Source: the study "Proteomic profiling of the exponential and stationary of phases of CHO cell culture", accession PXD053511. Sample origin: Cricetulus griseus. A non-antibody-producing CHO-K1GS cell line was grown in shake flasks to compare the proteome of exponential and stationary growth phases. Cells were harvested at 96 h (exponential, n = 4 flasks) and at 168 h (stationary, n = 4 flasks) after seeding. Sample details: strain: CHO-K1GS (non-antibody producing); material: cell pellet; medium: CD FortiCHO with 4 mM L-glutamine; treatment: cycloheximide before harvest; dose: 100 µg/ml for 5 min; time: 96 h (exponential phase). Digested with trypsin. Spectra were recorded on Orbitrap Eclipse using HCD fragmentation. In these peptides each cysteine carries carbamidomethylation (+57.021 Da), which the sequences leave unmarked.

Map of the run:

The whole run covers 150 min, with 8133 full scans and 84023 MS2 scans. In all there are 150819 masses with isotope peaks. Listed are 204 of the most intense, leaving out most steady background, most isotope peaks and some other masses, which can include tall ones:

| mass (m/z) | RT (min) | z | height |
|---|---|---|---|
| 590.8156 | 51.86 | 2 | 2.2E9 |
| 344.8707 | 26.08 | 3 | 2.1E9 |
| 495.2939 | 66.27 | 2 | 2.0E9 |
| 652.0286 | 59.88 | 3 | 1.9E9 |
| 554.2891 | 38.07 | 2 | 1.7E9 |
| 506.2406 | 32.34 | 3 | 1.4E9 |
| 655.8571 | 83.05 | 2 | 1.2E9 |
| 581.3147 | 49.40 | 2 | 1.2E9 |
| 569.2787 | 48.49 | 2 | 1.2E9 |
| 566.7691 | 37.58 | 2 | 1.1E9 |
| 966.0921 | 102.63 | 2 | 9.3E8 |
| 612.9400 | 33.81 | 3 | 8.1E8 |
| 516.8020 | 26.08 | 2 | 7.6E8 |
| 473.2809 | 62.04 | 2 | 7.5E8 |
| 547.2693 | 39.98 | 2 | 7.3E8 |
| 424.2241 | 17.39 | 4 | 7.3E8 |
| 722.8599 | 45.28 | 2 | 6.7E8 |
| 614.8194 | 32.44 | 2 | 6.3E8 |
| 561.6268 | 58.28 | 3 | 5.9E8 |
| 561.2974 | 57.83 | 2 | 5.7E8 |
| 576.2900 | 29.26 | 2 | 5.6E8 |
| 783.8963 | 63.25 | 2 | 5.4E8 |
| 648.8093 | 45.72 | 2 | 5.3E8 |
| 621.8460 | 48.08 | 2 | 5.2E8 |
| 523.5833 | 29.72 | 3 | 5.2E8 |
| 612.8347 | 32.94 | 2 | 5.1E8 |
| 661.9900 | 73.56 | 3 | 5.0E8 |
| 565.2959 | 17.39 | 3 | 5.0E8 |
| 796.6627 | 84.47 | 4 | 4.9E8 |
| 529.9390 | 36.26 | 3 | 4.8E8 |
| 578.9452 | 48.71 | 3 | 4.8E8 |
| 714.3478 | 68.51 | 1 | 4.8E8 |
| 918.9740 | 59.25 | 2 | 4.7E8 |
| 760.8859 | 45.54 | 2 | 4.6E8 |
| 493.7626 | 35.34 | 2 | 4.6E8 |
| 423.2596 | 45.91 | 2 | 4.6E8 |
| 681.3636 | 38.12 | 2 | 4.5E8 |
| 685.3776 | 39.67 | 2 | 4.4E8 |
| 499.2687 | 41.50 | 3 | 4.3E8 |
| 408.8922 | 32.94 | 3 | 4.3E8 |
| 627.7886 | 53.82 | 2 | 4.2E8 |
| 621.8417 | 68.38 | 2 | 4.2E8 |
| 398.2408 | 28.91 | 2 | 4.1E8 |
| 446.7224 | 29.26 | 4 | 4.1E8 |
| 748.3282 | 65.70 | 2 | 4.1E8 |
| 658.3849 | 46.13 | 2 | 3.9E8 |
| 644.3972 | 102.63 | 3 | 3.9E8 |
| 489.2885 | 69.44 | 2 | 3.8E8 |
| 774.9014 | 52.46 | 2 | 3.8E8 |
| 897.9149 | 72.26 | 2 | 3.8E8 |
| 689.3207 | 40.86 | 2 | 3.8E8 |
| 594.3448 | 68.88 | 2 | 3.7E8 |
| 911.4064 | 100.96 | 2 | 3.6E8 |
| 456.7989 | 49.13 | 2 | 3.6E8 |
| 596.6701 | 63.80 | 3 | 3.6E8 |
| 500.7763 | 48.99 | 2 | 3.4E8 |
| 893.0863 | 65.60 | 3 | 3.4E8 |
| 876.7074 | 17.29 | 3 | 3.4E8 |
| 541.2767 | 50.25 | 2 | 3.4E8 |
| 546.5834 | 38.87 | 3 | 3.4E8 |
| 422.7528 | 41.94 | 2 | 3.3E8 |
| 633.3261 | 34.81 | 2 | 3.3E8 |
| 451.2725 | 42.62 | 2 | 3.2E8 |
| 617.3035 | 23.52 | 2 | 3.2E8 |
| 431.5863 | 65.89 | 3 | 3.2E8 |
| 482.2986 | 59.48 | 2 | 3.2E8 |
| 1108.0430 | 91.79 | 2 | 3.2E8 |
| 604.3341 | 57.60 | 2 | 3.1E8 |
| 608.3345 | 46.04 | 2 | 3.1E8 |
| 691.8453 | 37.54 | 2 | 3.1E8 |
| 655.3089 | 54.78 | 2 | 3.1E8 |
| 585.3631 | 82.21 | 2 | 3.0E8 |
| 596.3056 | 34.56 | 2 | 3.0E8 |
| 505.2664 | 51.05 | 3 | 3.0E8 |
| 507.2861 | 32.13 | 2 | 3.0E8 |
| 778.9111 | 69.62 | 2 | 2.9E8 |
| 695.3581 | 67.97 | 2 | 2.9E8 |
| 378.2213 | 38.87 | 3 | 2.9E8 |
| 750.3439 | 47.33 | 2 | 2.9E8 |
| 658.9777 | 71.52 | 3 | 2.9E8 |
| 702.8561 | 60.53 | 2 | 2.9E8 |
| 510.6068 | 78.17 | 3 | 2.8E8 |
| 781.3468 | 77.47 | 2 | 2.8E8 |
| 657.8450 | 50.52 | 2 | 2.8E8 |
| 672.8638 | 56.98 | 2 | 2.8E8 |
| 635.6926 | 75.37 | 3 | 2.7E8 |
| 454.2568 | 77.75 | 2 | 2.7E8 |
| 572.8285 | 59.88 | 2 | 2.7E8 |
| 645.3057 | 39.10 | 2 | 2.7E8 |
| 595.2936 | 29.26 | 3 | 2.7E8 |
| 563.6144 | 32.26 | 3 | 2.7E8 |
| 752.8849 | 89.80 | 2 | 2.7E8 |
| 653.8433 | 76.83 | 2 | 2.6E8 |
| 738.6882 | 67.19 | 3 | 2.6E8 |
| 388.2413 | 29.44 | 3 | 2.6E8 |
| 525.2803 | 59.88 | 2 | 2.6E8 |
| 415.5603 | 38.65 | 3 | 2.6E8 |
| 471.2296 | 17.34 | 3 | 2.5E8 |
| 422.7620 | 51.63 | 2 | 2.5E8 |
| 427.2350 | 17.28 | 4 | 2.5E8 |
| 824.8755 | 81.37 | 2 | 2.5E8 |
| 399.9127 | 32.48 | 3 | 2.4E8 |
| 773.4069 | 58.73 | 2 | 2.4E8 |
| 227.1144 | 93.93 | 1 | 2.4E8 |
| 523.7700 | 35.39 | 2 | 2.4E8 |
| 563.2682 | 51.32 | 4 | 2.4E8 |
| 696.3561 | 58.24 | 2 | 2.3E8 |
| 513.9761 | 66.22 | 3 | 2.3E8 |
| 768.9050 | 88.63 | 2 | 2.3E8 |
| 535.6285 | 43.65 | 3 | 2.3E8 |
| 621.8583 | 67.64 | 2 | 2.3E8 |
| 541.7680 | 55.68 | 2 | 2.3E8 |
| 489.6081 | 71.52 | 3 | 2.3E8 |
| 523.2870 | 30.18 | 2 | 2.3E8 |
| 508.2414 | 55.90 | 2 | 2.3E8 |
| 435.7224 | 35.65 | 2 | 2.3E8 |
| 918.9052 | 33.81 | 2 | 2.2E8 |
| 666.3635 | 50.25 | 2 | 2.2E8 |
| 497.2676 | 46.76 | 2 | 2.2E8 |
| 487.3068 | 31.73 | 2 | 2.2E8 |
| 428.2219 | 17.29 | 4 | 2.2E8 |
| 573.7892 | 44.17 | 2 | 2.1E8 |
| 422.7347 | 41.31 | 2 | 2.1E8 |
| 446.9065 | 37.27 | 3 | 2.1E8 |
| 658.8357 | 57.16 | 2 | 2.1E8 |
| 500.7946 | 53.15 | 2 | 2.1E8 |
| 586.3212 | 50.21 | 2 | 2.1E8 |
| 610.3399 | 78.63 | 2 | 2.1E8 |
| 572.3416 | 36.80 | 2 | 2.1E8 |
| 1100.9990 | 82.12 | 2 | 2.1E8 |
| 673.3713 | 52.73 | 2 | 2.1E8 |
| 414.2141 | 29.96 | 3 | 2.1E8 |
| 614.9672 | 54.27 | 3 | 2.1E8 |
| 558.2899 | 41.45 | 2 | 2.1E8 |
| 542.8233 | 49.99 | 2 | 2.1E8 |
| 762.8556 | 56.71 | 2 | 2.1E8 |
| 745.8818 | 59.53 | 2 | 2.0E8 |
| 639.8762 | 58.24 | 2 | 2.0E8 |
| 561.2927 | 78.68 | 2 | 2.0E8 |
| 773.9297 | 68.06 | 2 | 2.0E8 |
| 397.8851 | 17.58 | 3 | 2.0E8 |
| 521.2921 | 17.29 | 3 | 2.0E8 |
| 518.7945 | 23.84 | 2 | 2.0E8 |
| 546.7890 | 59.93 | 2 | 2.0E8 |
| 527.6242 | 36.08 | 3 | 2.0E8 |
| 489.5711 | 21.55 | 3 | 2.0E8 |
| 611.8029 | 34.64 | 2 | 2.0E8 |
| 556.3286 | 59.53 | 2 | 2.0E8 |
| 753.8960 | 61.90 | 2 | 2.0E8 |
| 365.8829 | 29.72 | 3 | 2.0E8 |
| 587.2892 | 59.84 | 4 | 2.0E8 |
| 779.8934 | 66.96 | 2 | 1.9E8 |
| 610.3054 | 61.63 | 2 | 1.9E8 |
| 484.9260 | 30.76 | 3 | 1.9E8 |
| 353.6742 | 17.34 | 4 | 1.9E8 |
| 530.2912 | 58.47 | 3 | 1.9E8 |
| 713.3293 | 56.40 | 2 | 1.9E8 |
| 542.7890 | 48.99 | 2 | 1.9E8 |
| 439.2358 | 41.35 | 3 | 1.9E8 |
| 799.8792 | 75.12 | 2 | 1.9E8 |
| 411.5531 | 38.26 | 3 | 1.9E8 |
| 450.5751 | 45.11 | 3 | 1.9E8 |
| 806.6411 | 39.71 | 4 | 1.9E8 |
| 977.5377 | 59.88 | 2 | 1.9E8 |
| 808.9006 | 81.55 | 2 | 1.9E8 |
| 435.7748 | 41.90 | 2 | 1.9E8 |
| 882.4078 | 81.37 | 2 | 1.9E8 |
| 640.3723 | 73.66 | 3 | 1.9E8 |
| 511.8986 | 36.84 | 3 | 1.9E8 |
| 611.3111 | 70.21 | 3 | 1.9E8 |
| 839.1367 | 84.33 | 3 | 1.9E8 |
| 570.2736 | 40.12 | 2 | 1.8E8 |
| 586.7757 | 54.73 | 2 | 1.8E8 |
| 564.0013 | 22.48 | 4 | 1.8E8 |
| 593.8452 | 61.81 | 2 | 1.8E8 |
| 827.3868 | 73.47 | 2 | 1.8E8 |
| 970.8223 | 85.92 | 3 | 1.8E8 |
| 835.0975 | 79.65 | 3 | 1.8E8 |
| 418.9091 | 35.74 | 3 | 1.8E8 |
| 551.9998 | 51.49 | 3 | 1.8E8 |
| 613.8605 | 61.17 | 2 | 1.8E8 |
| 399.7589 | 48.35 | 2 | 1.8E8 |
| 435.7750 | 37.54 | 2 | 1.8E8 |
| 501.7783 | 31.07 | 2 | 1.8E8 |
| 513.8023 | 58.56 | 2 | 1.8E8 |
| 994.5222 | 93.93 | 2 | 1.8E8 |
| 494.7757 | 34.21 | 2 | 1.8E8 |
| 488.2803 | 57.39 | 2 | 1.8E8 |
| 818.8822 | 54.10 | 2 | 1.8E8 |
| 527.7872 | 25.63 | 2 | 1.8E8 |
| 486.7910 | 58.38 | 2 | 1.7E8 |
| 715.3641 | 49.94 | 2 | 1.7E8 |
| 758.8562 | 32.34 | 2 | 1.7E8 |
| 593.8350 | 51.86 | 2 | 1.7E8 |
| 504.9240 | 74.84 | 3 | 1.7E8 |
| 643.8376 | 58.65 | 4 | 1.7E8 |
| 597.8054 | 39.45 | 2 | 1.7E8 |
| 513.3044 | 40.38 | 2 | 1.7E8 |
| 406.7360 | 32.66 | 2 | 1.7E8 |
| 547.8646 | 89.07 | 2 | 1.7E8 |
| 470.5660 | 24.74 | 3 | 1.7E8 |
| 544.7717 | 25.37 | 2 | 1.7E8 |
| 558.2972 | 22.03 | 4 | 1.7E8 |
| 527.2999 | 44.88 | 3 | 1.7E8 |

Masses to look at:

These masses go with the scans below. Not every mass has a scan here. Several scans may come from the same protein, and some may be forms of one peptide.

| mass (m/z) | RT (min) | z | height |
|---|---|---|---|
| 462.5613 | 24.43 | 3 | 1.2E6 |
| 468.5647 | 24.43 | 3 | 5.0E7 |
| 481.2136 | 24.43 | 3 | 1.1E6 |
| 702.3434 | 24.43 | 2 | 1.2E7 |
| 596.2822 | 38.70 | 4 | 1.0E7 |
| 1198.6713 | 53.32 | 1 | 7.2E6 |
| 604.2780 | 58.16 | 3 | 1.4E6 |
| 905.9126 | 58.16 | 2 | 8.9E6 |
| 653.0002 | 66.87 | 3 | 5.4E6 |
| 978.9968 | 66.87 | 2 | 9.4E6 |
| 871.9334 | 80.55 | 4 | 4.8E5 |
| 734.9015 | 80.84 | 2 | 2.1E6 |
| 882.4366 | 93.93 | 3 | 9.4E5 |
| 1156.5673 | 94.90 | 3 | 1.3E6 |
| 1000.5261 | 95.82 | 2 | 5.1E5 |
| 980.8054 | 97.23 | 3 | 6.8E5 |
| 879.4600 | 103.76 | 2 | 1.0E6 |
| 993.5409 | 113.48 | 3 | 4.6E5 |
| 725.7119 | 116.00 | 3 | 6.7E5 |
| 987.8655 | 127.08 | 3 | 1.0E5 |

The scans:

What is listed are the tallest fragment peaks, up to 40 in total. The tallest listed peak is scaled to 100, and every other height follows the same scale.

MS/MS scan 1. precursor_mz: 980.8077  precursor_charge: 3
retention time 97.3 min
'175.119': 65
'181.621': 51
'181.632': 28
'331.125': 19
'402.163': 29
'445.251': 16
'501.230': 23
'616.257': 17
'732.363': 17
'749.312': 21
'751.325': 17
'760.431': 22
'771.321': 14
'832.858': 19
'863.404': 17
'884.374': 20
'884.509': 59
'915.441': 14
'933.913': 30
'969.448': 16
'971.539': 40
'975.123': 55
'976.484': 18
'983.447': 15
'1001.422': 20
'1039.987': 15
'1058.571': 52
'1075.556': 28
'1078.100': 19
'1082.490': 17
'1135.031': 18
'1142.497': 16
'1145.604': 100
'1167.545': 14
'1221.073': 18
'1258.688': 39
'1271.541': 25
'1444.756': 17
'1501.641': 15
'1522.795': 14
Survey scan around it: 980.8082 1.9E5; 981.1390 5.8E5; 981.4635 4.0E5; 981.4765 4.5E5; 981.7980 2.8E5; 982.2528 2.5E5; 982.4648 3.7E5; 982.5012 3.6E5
Proposed peptides: {"TNDAVDGPTEAAEFTYISSSPDEIALVK": "high"}
Fragment ions: 331.13 [b(3)+]; 402.16 [b(4)+]; 501.23 [b(5)+]; 616.26 [b(6)+]; 884.51 [y(8)+]; 971.54 [y(9)+]; 975.12 [precursor-NH3+++]; 1058.57 [y(10)+]; 1142.50 [b(12)+]; 1145.60 [y(11)+]; 1258.69 [y(12)+]; 1271.54 [b(13)+]; 1501.64 [b(15)-H2O+]; 1522.80 [y(14)+]

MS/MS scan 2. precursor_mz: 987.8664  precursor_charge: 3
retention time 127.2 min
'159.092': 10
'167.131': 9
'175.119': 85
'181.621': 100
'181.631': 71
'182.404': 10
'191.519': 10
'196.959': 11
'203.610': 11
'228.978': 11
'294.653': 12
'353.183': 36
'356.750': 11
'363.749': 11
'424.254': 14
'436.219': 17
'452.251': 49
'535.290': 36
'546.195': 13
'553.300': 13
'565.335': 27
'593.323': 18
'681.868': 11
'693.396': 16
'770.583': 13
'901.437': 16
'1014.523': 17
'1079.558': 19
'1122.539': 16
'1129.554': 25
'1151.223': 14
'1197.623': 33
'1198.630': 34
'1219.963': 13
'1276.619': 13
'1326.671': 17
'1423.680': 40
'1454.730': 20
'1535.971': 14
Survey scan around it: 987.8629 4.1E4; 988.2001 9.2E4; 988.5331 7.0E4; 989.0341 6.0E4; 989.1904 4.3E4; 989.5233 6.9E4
Proposed peptides: {"[Gln->pyro-Glu]-QLQVLAGIYPISQIQEPYTAVGYLASR": "high"}
Fragment ions: 175.12 [y(1)+]; 353.18 [b(3)+]; 424.25 [a(4)+]; 452.25 [b(4)+]; 565.34 [b(5)+]; 693.40 [b(7)+]; 1197.62 [y(11)+]; 1198.63 [y(11)+ iso1]; 1326.67 [y(12)+]; 1454.73 [y(13)+]

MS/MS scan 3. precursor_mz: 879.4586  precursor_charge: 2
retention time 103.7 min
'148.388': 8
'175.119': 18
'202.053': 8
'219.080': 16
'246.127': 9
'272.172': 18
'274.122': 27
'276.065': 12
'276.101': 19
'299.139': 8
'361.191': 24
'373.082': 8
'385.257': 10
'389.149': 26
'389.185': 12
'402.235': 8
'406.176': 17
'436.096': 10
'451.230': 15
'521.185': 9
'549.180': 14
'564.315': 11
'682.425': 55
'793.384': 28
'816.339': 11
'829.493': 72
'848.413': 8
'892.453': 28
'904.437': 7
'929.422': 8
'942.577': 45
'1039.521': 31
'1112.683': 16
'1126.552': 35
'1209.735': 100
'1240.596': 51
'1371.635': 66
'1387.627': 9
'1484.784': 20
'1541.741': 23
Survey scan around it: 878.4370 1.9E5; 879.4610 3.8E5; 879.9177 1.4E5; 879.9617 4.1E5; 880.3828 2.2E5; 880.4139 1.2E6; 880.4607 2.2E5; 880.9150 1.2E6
Proposed peptides: {"LCDCPGLIFPSLLPR": "very high"}
Fragment ions: 175.12 [y(1)+]; 246.13 [a(2)+]; 272.17 [y(2)+]; 274.12 [b(2)+]; 276.07 [internal CD]; 385.26 [y(3)+]; 389.15 [b(3)+]; 436.10 [internal CDC]; 521.19 [a(4)+]; 549.18 [b(4)+]; 682.43 [y(6)+]; 816.34 [b(7)+]; 829.49 [y(7)+]; 929.42 [b(8)+]; 942.58 [y(8)+]; 1112.68 [y(10)+]; 1209.74 [y(11)+]; 1484.78 [y(13)+]

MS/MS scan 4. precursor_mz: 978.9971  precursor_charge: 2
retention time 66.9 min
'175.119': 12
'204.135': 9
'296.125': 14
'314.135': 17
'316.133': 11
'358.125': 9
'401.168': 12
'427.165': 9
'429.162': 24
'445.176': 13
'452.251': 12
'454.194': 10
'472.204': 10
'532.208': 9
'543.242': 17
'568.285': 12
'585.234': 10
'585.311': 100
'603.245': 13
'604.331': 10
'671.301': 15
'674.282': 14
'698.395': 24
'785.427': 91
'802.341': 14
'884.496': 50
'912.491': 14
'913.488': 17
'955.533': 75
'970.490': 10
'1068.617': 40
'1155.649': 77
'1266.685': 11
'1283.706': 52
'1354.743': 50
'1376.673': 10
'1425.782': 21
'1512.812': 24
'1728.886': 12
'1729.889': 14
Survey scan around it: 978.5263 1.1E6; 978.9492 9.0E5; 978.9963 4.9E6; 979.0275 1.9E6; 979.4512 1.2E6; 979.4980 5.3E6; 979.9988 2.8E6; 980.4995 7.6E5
Proposed peptides: {"MPSESAAQSLAVSLPNQAR": "very high"}
Fragment ions: 175.12 [y(1)+]; 296.13 [internal PSE-H2O]; 314.14 [internal PSE]; 316.13 [b(3)+]; 401.17 [internal PSES]; 427.17 [b(4)-H2O+]; 445.18 [b(4)+]; 472.20 [internal PSESA]; 532.21 [b(5)+]; 543.24 [internal PSESAA]; 568.29 [y(5)-NH3+]; 585.23 [b(6)-H2O+]; 585.31 [y(5)+]; 603.25 [b(6)+]; 674.28 [b(7)+]; 698.40 [y(6)+]; 785.43 [y(7)+]; 802.34 [b(8)+]; 884.50 [y(8)+]; 955.53 [y(9)+]; 970.49 [precursor-NH3++]; 1068.62 [y(10)+]; 1155.65 [y(11)+]; 1266.69 [y(12)-NH3+]; 1283.71 [y(12)+]; 1354.74 [y(13)+]; 1425.78 [y(14)+]; 1512.81 [y(15)+]; 1728.89 [y(17)+]; 1729.89 [y(17)+ iso1]

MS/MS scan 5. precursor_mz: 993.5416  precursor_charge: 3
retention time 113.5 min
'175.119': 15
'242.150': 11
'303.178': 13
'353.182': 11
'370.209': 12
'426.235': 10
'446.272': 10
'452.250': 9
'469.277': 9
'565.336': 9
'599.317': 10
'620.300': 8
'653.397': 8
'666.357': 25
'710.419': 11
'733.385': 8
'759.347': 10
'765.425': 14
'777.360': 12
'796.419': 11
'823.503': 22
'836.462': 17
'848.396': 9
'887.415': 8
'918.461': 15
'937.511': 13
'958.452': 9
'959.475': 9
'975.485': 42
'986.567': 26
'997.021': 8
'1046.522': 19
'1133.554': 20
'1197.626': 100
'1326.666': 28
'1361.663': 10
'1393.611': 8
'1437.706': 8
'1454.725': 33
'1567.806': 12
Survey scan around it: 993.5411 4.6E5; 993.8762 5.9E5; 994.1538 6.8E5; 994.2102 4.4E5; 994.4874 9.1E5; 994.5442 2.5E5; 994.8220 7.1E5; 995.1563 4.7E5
Against scan 2, this peptide measures about 17.03 Da heavier. The peaks in common include scan 2's y(1)+, y(11)+, y(12)+ and y(13)+. Moved by the same mass: that scan's b(3)+ to 370.21, b(4)+ to 469.28, b(7)+ to 710.42.
Proposed peptides: {"QLQVLAGIYPISQIQEPYTAVGYLASR": "very high"}
Fragment ions: 175.12 [y(1)+]; 242.15 [b(2)+]; 353.18 [b(3)-NH3+]; 370.21 [b(3)+]; 426.24 [internal PISQ]; 446.27 [y(4)+]; 452.25 [b(4)-NH3+]; 469.28 [b(4)+]; 565.34 [b(5)-NH3+]; 599.32 [y(11)++]; 653.40 [b(6)+]; 666.36 [y(6)+]; 710.42 [b(7)+]; 765.43 [y(7)+]; 823.50 [b(8)+]; 836.46 [y(8)+]; 937.51 [y(9)+]; 986.57 [b(9)+]; 997.02 [y(18)++]; 1197.63 [y(11)+]; 1326.67 [y(12)+]; 1437.71 [y(13)-NH3+]; 1454.73 [y(13)+]; 1567.81 [y(14)+]
Further peaks fit a co-eluting peptide: YMNPATVAPDAFDIIDLSAGGQLTTDQR [z=3] - 303.18 [y(2)+]; 620.30 [y(5)+]; 733.39 [y(6)+]; 777.36 [b(7)+]; 848.40 [b(8)+]; 918.46 [y(8)+]; 975.49 [y(9)+]; 1046.52 [y(10)+]; 1133.55 [y(11)+]; 1361.66 [y(13)+]; 1393.61 [b(13)+]

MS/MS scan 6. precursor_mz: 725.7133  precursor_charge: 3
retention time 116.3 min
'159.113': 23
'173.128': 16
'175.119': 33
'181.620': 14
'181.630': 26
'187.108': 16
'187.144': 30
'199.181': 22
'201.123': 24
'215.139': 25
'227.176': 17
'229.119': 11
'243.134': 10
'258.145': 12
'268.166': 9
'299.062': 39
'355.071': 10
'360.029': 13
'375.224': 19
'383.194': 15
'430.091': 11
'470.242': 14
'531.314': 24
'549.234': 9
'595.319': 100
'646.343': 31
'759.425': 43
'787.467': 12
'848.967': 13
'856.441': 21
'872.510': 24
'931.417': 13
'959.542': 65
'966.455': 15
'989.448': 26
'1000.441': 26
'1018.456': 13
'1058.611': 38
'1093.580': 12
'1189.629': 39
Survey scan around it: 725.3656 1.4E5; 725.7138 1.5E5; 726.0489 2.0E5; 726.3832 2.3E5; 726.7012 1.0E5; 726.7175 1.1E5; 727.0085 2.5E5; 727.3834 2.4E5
Proposed peptides: {"TLSSCPAVDSVVSLLDGVVEK": "very high"}
Fragment ions: 187.14 [a(2)+]; 215.14 [b(2)+]; 258.15 [y(2)-H2O+]; 268.17 [internal PAV]; 375.22 [y(3)+]; 383.19 [internal PAVD]; 531.31 [y(5)+]; 549.23 [b(5)+]; 646.34 [y(6)+]; 759.43 [y(7)+]; 872.51 [y(8)+]; 931.42 [b(9)+]; 959.54 [y(9)+]; 1000.44 [b(10)-H2O+]; 1018.46 [b(10)+]; 1058.61 [y(10)+]

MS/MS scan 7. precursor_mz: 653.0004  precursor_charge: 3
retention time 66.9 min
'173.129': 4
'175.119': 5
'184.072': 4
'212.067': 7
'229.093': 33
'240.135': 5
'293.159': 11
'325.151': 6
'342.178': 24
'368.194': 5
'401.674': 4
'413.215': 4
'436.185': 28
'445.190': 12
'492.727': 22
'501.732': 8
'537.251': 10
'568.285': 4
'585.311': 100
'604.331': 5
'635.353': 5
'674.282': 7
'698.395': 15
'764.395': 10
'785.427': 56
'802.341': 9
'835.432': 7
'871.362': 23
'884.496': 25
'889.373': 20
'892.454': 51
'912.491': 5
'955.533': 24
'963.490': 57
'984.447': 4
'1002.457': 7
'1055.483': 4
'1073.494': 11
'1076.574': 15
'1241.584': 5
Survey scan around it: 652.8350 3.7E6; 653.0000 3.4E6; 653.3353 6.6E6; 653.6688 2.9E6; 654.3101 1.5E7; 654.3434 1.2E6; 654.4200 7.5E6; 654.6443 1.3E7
Same neutral mass as scan 4, at another charge and at about the same time. The peaks in common include scan 4's b(7)+, b(8)+, y(1)+, y(5)+, y(6)+, y(7)+, y(8)+ and y(9)+.
Proposed peptides: {"MPSESAAQSLAVSLPNQAR": "high"}
Fragment ions: 175.12 [y(1)+]; 293.16 [y(5)++]; 568.29 [y(5)-NH3+]; 585.31 [y(5)+]; 674.28 [b(7)+]; 698.40 [y(6)+]; 785.43 [y(7)+]; 802.34 [b(8)+]; 871.36 [b(9)-H2O+]; 884.50 [y(8)+]; 889.37 [b(9)+]; 955.53 [y(9)+]; 984.45 [b(10)-H2O+]; 1002.46 [b(10)+]; 1055.48 [b(11)-H2O+]; 1073.49 [b(11)+]; 1241.58 [b(13)-H2O+]
Further peaks fit a co-eluting peptide: NNLAGAEELFAR [z=2] - 229.09 [b(2)+]; 342.18 [b(3)+]; 413.22 [b(4)+]; 635.35 [y(5)+]; 764.40 [y(6)+]; 835.43 [y(7)+]; 892.45 [y(8)+]; 963.49 [y(9)+]; 1076.57 [y(10)+]

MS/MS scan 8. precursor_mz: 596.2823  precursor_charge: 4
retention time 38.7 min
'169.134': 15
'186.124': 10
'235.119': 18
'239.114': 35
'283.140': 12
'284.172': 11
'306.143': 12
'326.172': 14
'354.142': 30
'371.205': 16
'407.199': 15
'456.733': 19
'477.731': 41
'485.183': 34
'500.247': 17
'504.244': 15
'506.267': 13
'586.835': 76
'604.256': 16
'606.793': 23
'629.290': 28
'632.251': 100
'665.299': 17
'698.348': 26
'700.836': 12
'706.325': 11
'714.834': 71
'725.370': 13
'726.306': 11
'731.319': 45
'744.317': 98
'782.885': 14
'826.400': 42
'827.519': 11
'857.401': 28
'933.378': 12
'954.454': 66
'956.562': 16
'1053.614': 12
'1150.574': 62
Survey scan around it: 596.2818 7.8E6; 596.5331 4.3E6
Proposed peptides: {"THDMFVSDNGKPVPLDEESHK": "very high"}
Fragment ions: 186.12 [internal GK]; 239.11 [b(2)+]; 284.17 [y(2)+]; 306.14 [y(5)-H2O++]; 326.17 [internal PLD]; 354.14 [b(3)+]; 371.21 [y(3)+]; 477.73 [y(8)++]; 485.18 [b(4)+]; 500.25 [y(4)+]; 604.26 [a(5)+]; 629.29 [y(5)+]; 632.25 [b(5)+]; 665.30 [b(12)++]; 706.33 [b(13)-NH3++]; 714.83 [b(13)++]; 725.37 [y(13)++]; 726.31 [y(6)-H2O+]; 731.32 [b(6)+]; 744.32 [y(6)+]; 782.89 [y(14)++]; 826.40 [y(15)++]; 857.40 [y(7)+]; 933.38 [b(8)+]; 954.45 [y(8)+]; 1150.57 [y(10)+]

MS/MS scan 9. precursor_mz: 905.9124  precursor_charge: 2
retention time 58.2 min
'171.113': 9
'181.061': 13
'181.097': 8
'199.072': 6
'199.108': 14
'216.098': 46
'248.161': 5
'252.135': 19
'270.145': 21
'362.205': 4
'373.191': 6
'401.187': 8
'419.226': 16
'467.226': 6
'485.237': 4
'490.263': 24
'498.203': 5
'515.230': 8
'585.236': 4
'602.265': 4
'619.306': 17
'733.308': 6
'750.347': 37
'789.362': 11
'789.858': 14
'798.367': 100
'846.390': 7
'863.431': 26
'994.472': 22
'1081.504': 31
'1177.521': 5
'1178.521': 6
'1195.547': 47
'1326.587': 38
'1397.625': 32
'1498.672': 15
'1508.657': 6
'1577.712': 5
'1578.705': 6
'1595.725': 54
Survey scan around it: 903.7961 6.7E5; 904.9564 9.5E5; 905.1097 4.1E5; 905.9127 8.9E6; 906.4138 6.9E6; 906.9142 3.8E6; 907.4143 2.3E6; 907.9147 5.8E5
Proposed peptides: {"SQPTAMNSMIMEAGNTK": "very high"}
Fragment ions: 171.11 [internal PT-CO]; 181.10 [internal PT-H2O]; 199.07 [b(2)-NH3+]; 199.11 [internal PT]; 216.10 [b(2)+]; 248.16 [y(2)+]; 252.14 [internal PTA-H2O]; 270.15 [internal PTA]; 362.21 [y(3)+]; 401.19 [internal PTAM]; 419.23 [y(4)+]; 467.23 [b(5)-H2O+]; 485.24 [b(5)+]; 490.26 [y(5)+]; 515.23 [internal PTAMN]; 602.27 [internal PTAMNS]; 619.31 [y(6)+]; 750.35 [y(7)+]; 789.36 [y(15)-H2O++]; 789.86 [y(15)-NH3++]; 798.37 [y(15)++]; 863.43 [y(8)+]; 994.47 [y(9)+]; 1081.50 [y(10)+]; 1178.52 [y(11)-NH3+]; 1195.55 [y(11)+]; 1326.59 [y(12)+]; 1397.63 [y(13)+]; 1498.67 [y(14)+]; 1577.71 [y(15)-H2O+]; 1578.71 [y(15)-NH3+]; 1595.73 [y(15)+]

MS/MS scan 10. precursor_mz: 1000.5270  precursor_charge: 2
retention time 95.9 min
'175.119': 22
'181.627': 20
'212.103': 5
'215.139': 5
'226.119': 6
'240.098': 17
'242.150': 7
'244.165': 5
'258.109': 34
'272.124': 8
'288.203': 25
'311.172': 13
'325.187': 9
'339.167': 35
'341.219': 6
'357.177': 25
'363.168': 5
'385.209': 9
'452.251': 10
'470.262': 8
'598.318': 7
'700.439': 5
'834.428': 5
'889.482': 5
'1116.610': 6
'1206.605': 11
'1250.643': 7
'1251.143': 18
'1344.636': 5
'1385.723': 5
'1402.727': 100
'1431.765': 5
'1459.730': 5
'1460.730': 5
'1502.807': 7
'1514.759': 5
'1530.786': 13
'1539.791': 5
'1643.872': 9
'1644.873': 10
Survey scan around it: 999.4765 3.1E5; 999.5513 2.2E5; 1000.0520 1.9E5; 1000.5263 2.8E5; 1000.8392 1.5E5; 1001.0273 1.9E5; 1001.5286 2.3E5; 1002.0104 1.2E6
Proposed peptides: {"EQVLQPVSTEMLELDIR": "very high"}
Fragment ions: 175.12 [y(1)+]; 226.12 [internal QP]; 240.10 [b(2)-H2O+]; 242.15 [internal LQ]; 258.11 [b(2)+]; 288.20 [y(2)+]; 325.19 [internal QPV]; 339.17 [b(3)-H2O+]; 341.22 [internal QVL]; 357.18 [b(3)+]; 385.21 [internal PVST]; 452.25 [b(4)-H2O+]; 470.26 [b(4)+]; 598.32 [b(5)+]; 889.48 [y(7)+]; 1206.61 [y(10)+]; 1402.73 [y(12)+]; 1530.79 [y(13)+]; 1643.87 [y(14)+]; 1644.87 [y(14)+ iso1]

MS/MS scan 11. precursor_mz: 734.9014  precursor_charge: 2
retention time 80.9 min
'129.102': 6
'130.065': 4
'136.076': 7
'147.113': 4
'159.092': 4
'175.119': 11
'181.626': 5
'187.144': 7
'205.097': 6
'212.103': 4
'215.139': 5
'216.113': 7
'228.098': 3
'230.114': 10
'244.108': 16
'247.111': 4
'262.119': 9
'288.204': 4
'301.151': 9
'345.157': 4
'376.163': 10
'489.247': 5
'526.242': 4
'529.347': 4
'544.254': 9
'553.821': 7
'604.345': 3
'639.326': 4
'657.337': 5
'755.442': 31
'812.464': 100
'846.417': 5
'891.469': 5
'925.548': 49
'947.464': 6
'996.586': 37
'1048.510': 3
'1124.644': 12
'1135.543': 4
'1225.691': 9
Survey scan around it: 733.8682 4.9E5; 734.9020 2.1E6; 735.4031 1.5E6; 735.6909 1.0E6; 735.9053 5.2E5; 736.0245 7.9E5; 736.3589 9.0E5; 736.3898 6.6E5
Proposed peptides: {"GWTQALGPEQLLR": "very high"}
Fragment ions: 159.09 [immonium W]; 175.12 [y(1)+]; 212.10 [internal TQ-H2O]; 216.11 [a(2)+]; 230.11 [internal TQ]; 244.11 [b(2)+]; 288.20 [y(2)+]; 301.15 [internal TQA]; 345.16 [b(3)+]; 526.24 [b(5)-H2O+]; 529.35 [y(4)+]; 544.25 [b(5)+]; 553.82 [y(10)-H2O++]; 604.35 [y(11)-H2O++]; 639.33 [b(6)-H2O+]; 657.34 [b(6)+]; 755.44 [y(6)+]; 812.46 [y(7)+]; 925.55 [y(8)+]; 996.59 [y(9)+]; 1124.64 [y(10)+]; 1225.69 [y(11)+]
Further peaks fit a co-eluting peptide: FGESTTGFNFSFK [z=2] - 147.11 [y(1)+]; 205.10 [b(2)+]; 846.42 [y(7)+]; 947.46 [y(8)+]; 1048.51 [y(9)+]; 1135.54 [y(10)+]

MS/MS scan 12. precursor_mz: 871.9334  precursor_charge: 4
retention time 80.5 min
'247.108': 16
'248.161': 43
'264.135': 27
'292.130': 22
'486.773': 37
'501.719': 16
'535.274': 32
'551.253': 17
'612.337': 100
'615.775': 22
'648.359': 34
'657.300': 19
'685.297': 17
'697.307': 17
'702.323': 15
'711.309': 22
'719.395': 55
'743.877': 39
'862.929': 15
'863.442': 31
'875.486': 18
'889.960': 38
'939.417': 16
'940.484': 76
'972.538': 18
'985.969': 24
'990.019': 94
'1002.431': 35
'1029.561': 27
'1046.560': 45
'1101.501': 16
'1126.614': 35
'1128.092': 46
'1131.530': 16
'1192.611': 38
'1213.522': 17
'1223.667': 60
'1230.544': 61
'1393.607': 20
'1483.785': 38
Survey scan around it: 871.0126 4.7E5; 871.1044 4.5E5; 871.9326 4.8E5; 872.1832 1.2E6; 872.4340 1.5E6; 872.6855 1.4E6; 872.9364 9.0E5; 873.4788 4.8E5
Proposed peptides: {"QYPANQGQDVEYLVTGTHPYPPGPGVALTADTK": "very high"}
Fragment ions: 248.16 [y(2)+]; 264.14 [a(2)+]; 292.13 [b(2)+]; 486.77 [y(10)++]; 535.27 [y(5)+]; 612.34 [y(13)++]; 648.36 [y(6)+]; 685.30 [b(6)-NH3+]; 702.32 [b(6)+]; 719.40 [y(7)+]; 875.49 [y(9)+]; 889.96 [y(18)++]; 940.48 [y(19)++]; 972.54 [y(10)+]; 990.02 [y(20)++]; 1002.43 [b(9)+]; 1029.56 [y(11)+]; 1046.56 [y(21)++]; 1101.50 [b(10)+]; 1126.61 [y(12)+]; 1128.09 [y(22)++]; 1131.53 [b(20)++]; 1192.61 [y(23)++]; 1213.52 [b(11)-NH3+]; 1223.67 [y(13)+]; 1230.54 [b(11)+]; 1393.61 [b(12)+]; 1483.79 [y(15)+]

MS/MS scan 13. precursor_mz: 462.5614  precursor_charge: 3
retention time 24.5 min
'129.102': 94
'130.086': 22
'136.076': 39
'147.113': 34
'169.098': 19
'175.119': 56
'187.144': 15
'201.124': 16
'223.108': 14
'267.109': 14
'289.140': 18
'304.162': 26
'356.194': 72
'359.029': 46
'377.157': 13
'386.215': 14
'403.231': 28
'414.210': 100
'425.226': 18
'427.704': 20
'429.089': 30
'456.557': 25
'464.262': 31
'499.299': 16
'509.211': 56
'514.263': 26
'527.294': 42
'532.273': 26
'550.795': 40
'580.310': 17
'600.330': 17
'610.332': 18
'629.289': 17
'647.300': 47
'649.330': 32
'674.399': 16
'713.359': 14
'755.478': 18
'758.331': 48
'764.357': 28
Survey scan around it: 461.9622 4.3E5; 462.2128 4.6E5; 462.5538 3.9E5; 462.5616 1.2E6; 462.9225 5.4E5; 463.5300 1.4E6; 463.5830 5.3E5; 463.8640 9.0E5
Proposed peptides: {"RAGELT[Dehydrated]EDEVER": "low", "RAGELTE[Dehydrated]DEVER": "very low", "RAGELTED[Dehydrated]EVER": "very low"}
The site of the modification is ambiguous.
Fragment ions, taking the likeliest candidate: 175.12 [y(1)+]; 304.16 [y(2)+]; 386.22 [a(4)+]; 403.23 [y(3)+]; 414.21 [b(4)+]; 427.70 [b(8)++]; 456.56 [precursor-H2O+++]; 499.30 [a(5)+]; 514.26 [y(4)-H2O+]; 527.29 [b(5)+]; 532.27 [y(4)+]; 610.33 [b(6)+]; 629.29 [y(5)-H2O+]; 647.30 [y(5)+]; 758.33 [y(6)-H2O+]

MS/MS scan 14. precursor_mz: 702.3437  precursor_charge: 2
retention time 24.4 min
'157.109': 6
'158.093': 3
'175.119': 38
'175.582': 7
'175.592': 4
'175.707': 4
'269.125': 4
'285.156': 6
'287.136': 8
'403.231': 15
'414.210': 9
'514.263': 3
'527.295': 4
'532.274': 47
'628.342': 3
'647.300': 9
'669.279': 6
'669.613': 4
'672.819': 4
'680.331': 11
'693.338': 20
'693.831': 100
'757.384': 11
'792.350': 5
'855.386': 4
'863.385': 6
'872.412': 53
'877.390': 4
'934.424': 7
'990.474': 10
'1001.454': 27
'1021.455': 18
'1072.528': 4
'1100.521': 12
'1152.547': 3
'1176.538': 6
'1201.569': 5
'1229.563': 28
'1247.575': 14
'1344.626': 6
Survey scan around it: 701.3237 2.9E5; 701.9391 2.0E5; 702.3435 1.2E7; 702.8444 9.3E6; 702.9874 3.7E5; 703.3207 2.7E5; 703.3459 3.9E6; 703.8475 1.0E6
Proposed peptides: {"RAGELTEDEVER": "very high"}
Fragment ions: 157.11 [y(1)-H2O+]; 158.09 [y(1)-NH3+]; 175.12 [y(1)+]; 287.14 [y(2)-NH3+]; 403.23 [y(3)+]; 414.21 [b(4)+]; 514.26 [y(4)-H2O+]; 527.30 [b(5)+]; 532.27 [y(4)+]; 628.34 [b(6)+]; 647.30 [y(5)+]; 693.34 [precursor-H2O++]; 693.83 [precursor-NH3++]; 757.38 [b(7)+]; 855.39 [b(8)-NH3+]; 872.41 [b(8)+]; 877.39 [y(7)+]; 990.47 [y(8)+]; 1001.45 [b(9)+]; 1072.53 [a(10)+]; 1100.52 [b(10)+]; 1176.54 [y(10)+]; 1201.57 [a(11)+]; 1229.56 [b(11)+]; 1247.58 [y(11)+]
Further peaks fit a co-eluting peptide: VANVSAAEDSASQR [z=2] - 285.16 [b(3)+]; 792.35 [y(7)+]; 863.39 [y(8)+]; 934.42 [y(9)+]; 1021.46 [y(10)+]

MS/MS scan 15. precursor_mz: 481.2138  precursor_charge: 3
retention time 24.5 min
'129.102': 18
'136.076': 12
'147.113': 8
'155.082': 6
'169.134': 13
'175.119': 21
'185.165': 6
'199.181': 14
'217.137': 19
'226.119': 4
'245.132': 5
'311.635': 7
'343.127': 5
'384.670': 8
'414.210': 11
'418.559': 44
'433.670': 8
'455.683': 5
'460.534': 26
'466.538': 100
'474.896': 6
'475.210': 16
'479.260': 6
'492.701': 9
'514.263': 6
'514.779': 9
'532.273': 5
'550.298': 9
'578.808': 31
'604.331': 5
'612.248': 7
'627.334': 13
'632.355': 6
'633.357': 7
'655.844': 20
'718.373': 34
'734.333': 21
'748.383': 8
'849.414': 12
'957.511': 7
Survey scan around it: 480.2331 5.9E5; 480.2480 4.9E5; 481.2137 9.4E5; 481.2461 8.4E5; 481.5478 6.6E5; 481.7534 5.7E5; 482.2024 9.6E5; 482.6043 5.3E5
Proposed peptides: {"RAGELTEDEVER with a calcium ion in place of two protons (+37.947 Da) (unlocalised)": "low"}
Fragment ions: 175.12 [y(1)+]; 343.13 [y(5)++]; 414.21 [b(4)+]; 455.68 [b(8)++]; 475.21 [precursor-H2O+++]; 514.26 [y(4)-H2O+]; 532.27 [y(4)+]

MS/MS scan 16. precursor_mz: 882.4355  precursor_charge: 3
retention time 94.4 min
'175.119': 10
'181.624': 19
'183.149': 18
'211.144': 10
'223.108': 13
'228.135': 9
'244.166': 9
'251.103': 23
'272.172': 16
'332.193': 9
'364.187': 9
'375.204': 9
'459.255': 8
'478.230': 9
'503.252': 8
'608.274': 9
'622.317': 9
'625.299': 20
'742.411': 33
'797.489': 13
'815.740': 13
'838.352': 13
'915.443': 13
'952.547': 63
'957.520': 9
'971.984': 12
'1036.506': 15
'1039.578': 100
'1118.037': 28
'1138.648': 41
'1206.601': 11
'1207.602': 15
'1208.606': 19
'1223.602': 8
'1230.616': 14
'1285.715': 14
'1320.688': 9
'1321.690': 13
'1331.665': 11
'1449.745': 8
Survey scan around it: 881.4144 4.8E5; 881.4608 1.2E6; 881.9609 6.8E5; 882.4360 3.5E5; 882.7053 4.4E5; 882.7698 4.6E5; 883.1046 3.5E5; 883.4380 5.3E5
Proposed peptides: {"EAPIYELTSYFTGSECPSLAGKPK": "high"}
Fragment ions: 244.17 [y(2)+]; 797.49 [y(8)+]; 815.74 [y(22)+++]; 915.44 [y(17)++]; 957.52 [y(9)+]; 971.98 [y(18)++]; 1036.51 [y(19)++]; 1118.04 [y(20)++]; 1230.62 [y(12)+]; 1331.67 [y(13)+]

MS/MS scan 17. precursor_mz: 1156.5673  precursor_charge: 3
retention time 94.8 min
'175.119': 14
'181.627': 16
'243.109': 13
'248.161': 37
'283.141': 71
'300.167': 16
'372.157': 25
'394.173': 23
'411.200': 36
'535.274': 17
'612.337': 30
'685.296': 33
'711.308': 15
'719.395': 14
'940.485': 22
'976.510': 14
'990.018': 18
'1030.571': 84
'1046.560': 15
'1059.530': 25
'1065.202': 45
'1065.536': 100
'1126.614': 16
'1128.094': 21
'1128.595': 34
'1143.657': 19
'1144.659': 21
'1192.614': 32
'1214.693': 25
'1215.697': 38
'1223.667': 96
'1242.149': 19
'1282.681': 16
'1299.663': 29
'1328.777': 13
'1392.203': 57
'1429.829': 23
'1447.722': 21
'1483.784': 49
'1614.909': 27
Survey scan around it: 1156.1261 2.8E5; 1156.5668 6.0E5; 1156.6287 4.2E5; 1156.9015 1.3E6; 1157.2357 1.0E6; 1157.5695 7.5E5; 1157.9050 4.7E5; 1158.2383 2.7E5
Compared with scan 12, the neutral mass is about 17.02 Da lighter. Shared peaks include that scan's y(13)+, y(13)++, y(15)+, y(19)++, y(20)++, y(21)++, y(22)++ and y(23)++. Shifted by that mass: that scan's b(6)+ to 685.30.
Proposed peptides: {"[Gln->pyro-Glu]-QYPANQGQDVEYLVTGTHPYPPGPGVALTADTK": "high"}
Fragment ions: 243.11 [internal NQ]; 248.16 [y(2)+]; 283.14 [internal PAN]; 372.16 [b(3)+]; 411.20 [internal PANQ]; 535.27 [y(5)+]; 612.34 [y(13)++]; 685.30 [b(6)+]; 719.40 [y(7)+]; 940.49 [y(19)++]; 990.02 [y(20)++]; 1046.56 [y(21)++]; 1065.20 [y(31)+++]; 1065.54 [y(31)+++ iso1]; 1126.61 [y(12)+]; 1128.09 [y(22)++]; 1128.60 [y(22)++ iso1]; 1192.61 [y(23)++]; 1223.67 [y(13)+]; 1242.15 [y(24)++]; 1299.66 [y(25)++]; 1392.20 [y(27)++]; 1447.72 [y(28)-NH3++]; 1483.78 [y(15)+]

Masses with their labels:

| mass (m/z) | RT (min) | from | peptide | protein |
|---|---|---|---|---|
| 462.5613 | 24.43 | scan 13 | RAGELT[Dehydrated]EDEVER (site uncertain) | Rps18 |
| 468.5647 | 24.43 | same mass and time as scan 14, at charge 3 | RAGELTEDEVER | Rps18 |
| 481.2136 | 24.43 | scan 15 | RAGELTEDEVER + a calcium ion in place of two protons (+37.947 Da) (site open) (only a guess) | Rps18, if the peptide is right |
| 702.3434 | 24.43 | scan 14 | RAGELTEDEVER | Rps18 |
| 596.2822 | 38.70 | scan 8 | THDMFVSDNGKPVPLDEESHK | Plrg1 |
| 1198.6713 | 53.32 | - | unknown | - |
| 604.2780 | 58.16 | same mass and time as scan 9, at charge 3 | SQPTAMNSMIMEAGNTK | Plrg1 |
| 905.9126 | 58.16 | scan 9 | SQPTAMNSMIMEAGNTK | Plrg1 |
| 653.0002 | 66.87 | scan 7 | MPSESAAQSLAVSLPNQAR | Plrg1 |
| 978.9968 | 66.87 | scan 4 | MPSESAAQSLAVSLPNQAR | Plrg1 |
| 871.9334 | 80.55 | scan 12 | QYPANQGQDVEYLVTGTHPYPPGPGVALTADTK | Plrg1 |
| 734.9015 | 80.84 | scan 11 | GWTQALGPEQLLR | Gnl1 |
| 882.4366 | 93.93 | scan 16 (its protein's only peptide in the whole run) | EAPIYELTSYFTGSECPSLAGKPK | Casp8 (rests on one peptide) |
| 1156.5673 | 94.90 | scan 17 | [Gln->pyro-Glu]-QYPANQGQDVEYLVTGTHPYPPGPGVALTADTK | Plrg1 |
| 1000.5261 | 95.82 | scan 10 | EQVLQPVSTEMLELDIR | Gnl1 |
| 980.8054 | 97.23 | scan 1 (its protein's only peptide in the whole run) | TNDAVDGPTEAAEFTYISSSPDEIALVK | Phospholipid-transporting ATPase (A0A061HZG7) (rests on one peptide) |
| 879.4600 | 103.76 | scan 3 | LCDCPGLIFPSLLPR | Gnl1 |
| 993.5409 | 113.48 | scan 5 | QLQVLAGIYPISQIQEPYTAVGYLASR | Gnl1 |
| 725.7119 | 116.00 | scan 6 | TLSSCPAVDSVVSLLDGVVEK | Maea |
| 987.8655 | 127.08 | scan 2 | [Gln->pyro-Glu]-QLQVLAGIYPISQIQEPYTAVGYLASR | Gnl1 |

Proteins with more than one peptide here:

- Scans 2, 3, 5, 10 and 11: 4 peptides of Guanine nucleotide-binding protein-like 1 (Gnl1, A0A8C2LI75). These scans cover residues 102-118, 280-292 and 409-450 of its 608 residues.
- Scans 4, 7, 8, 9, 12 and 17: 4 peptides of Pleiotropic regulator 1 (Plrg1, A0A8C2M149). These scans cover residues 35-55, 95-127, 131-149 and 171-187 of its 528 residues.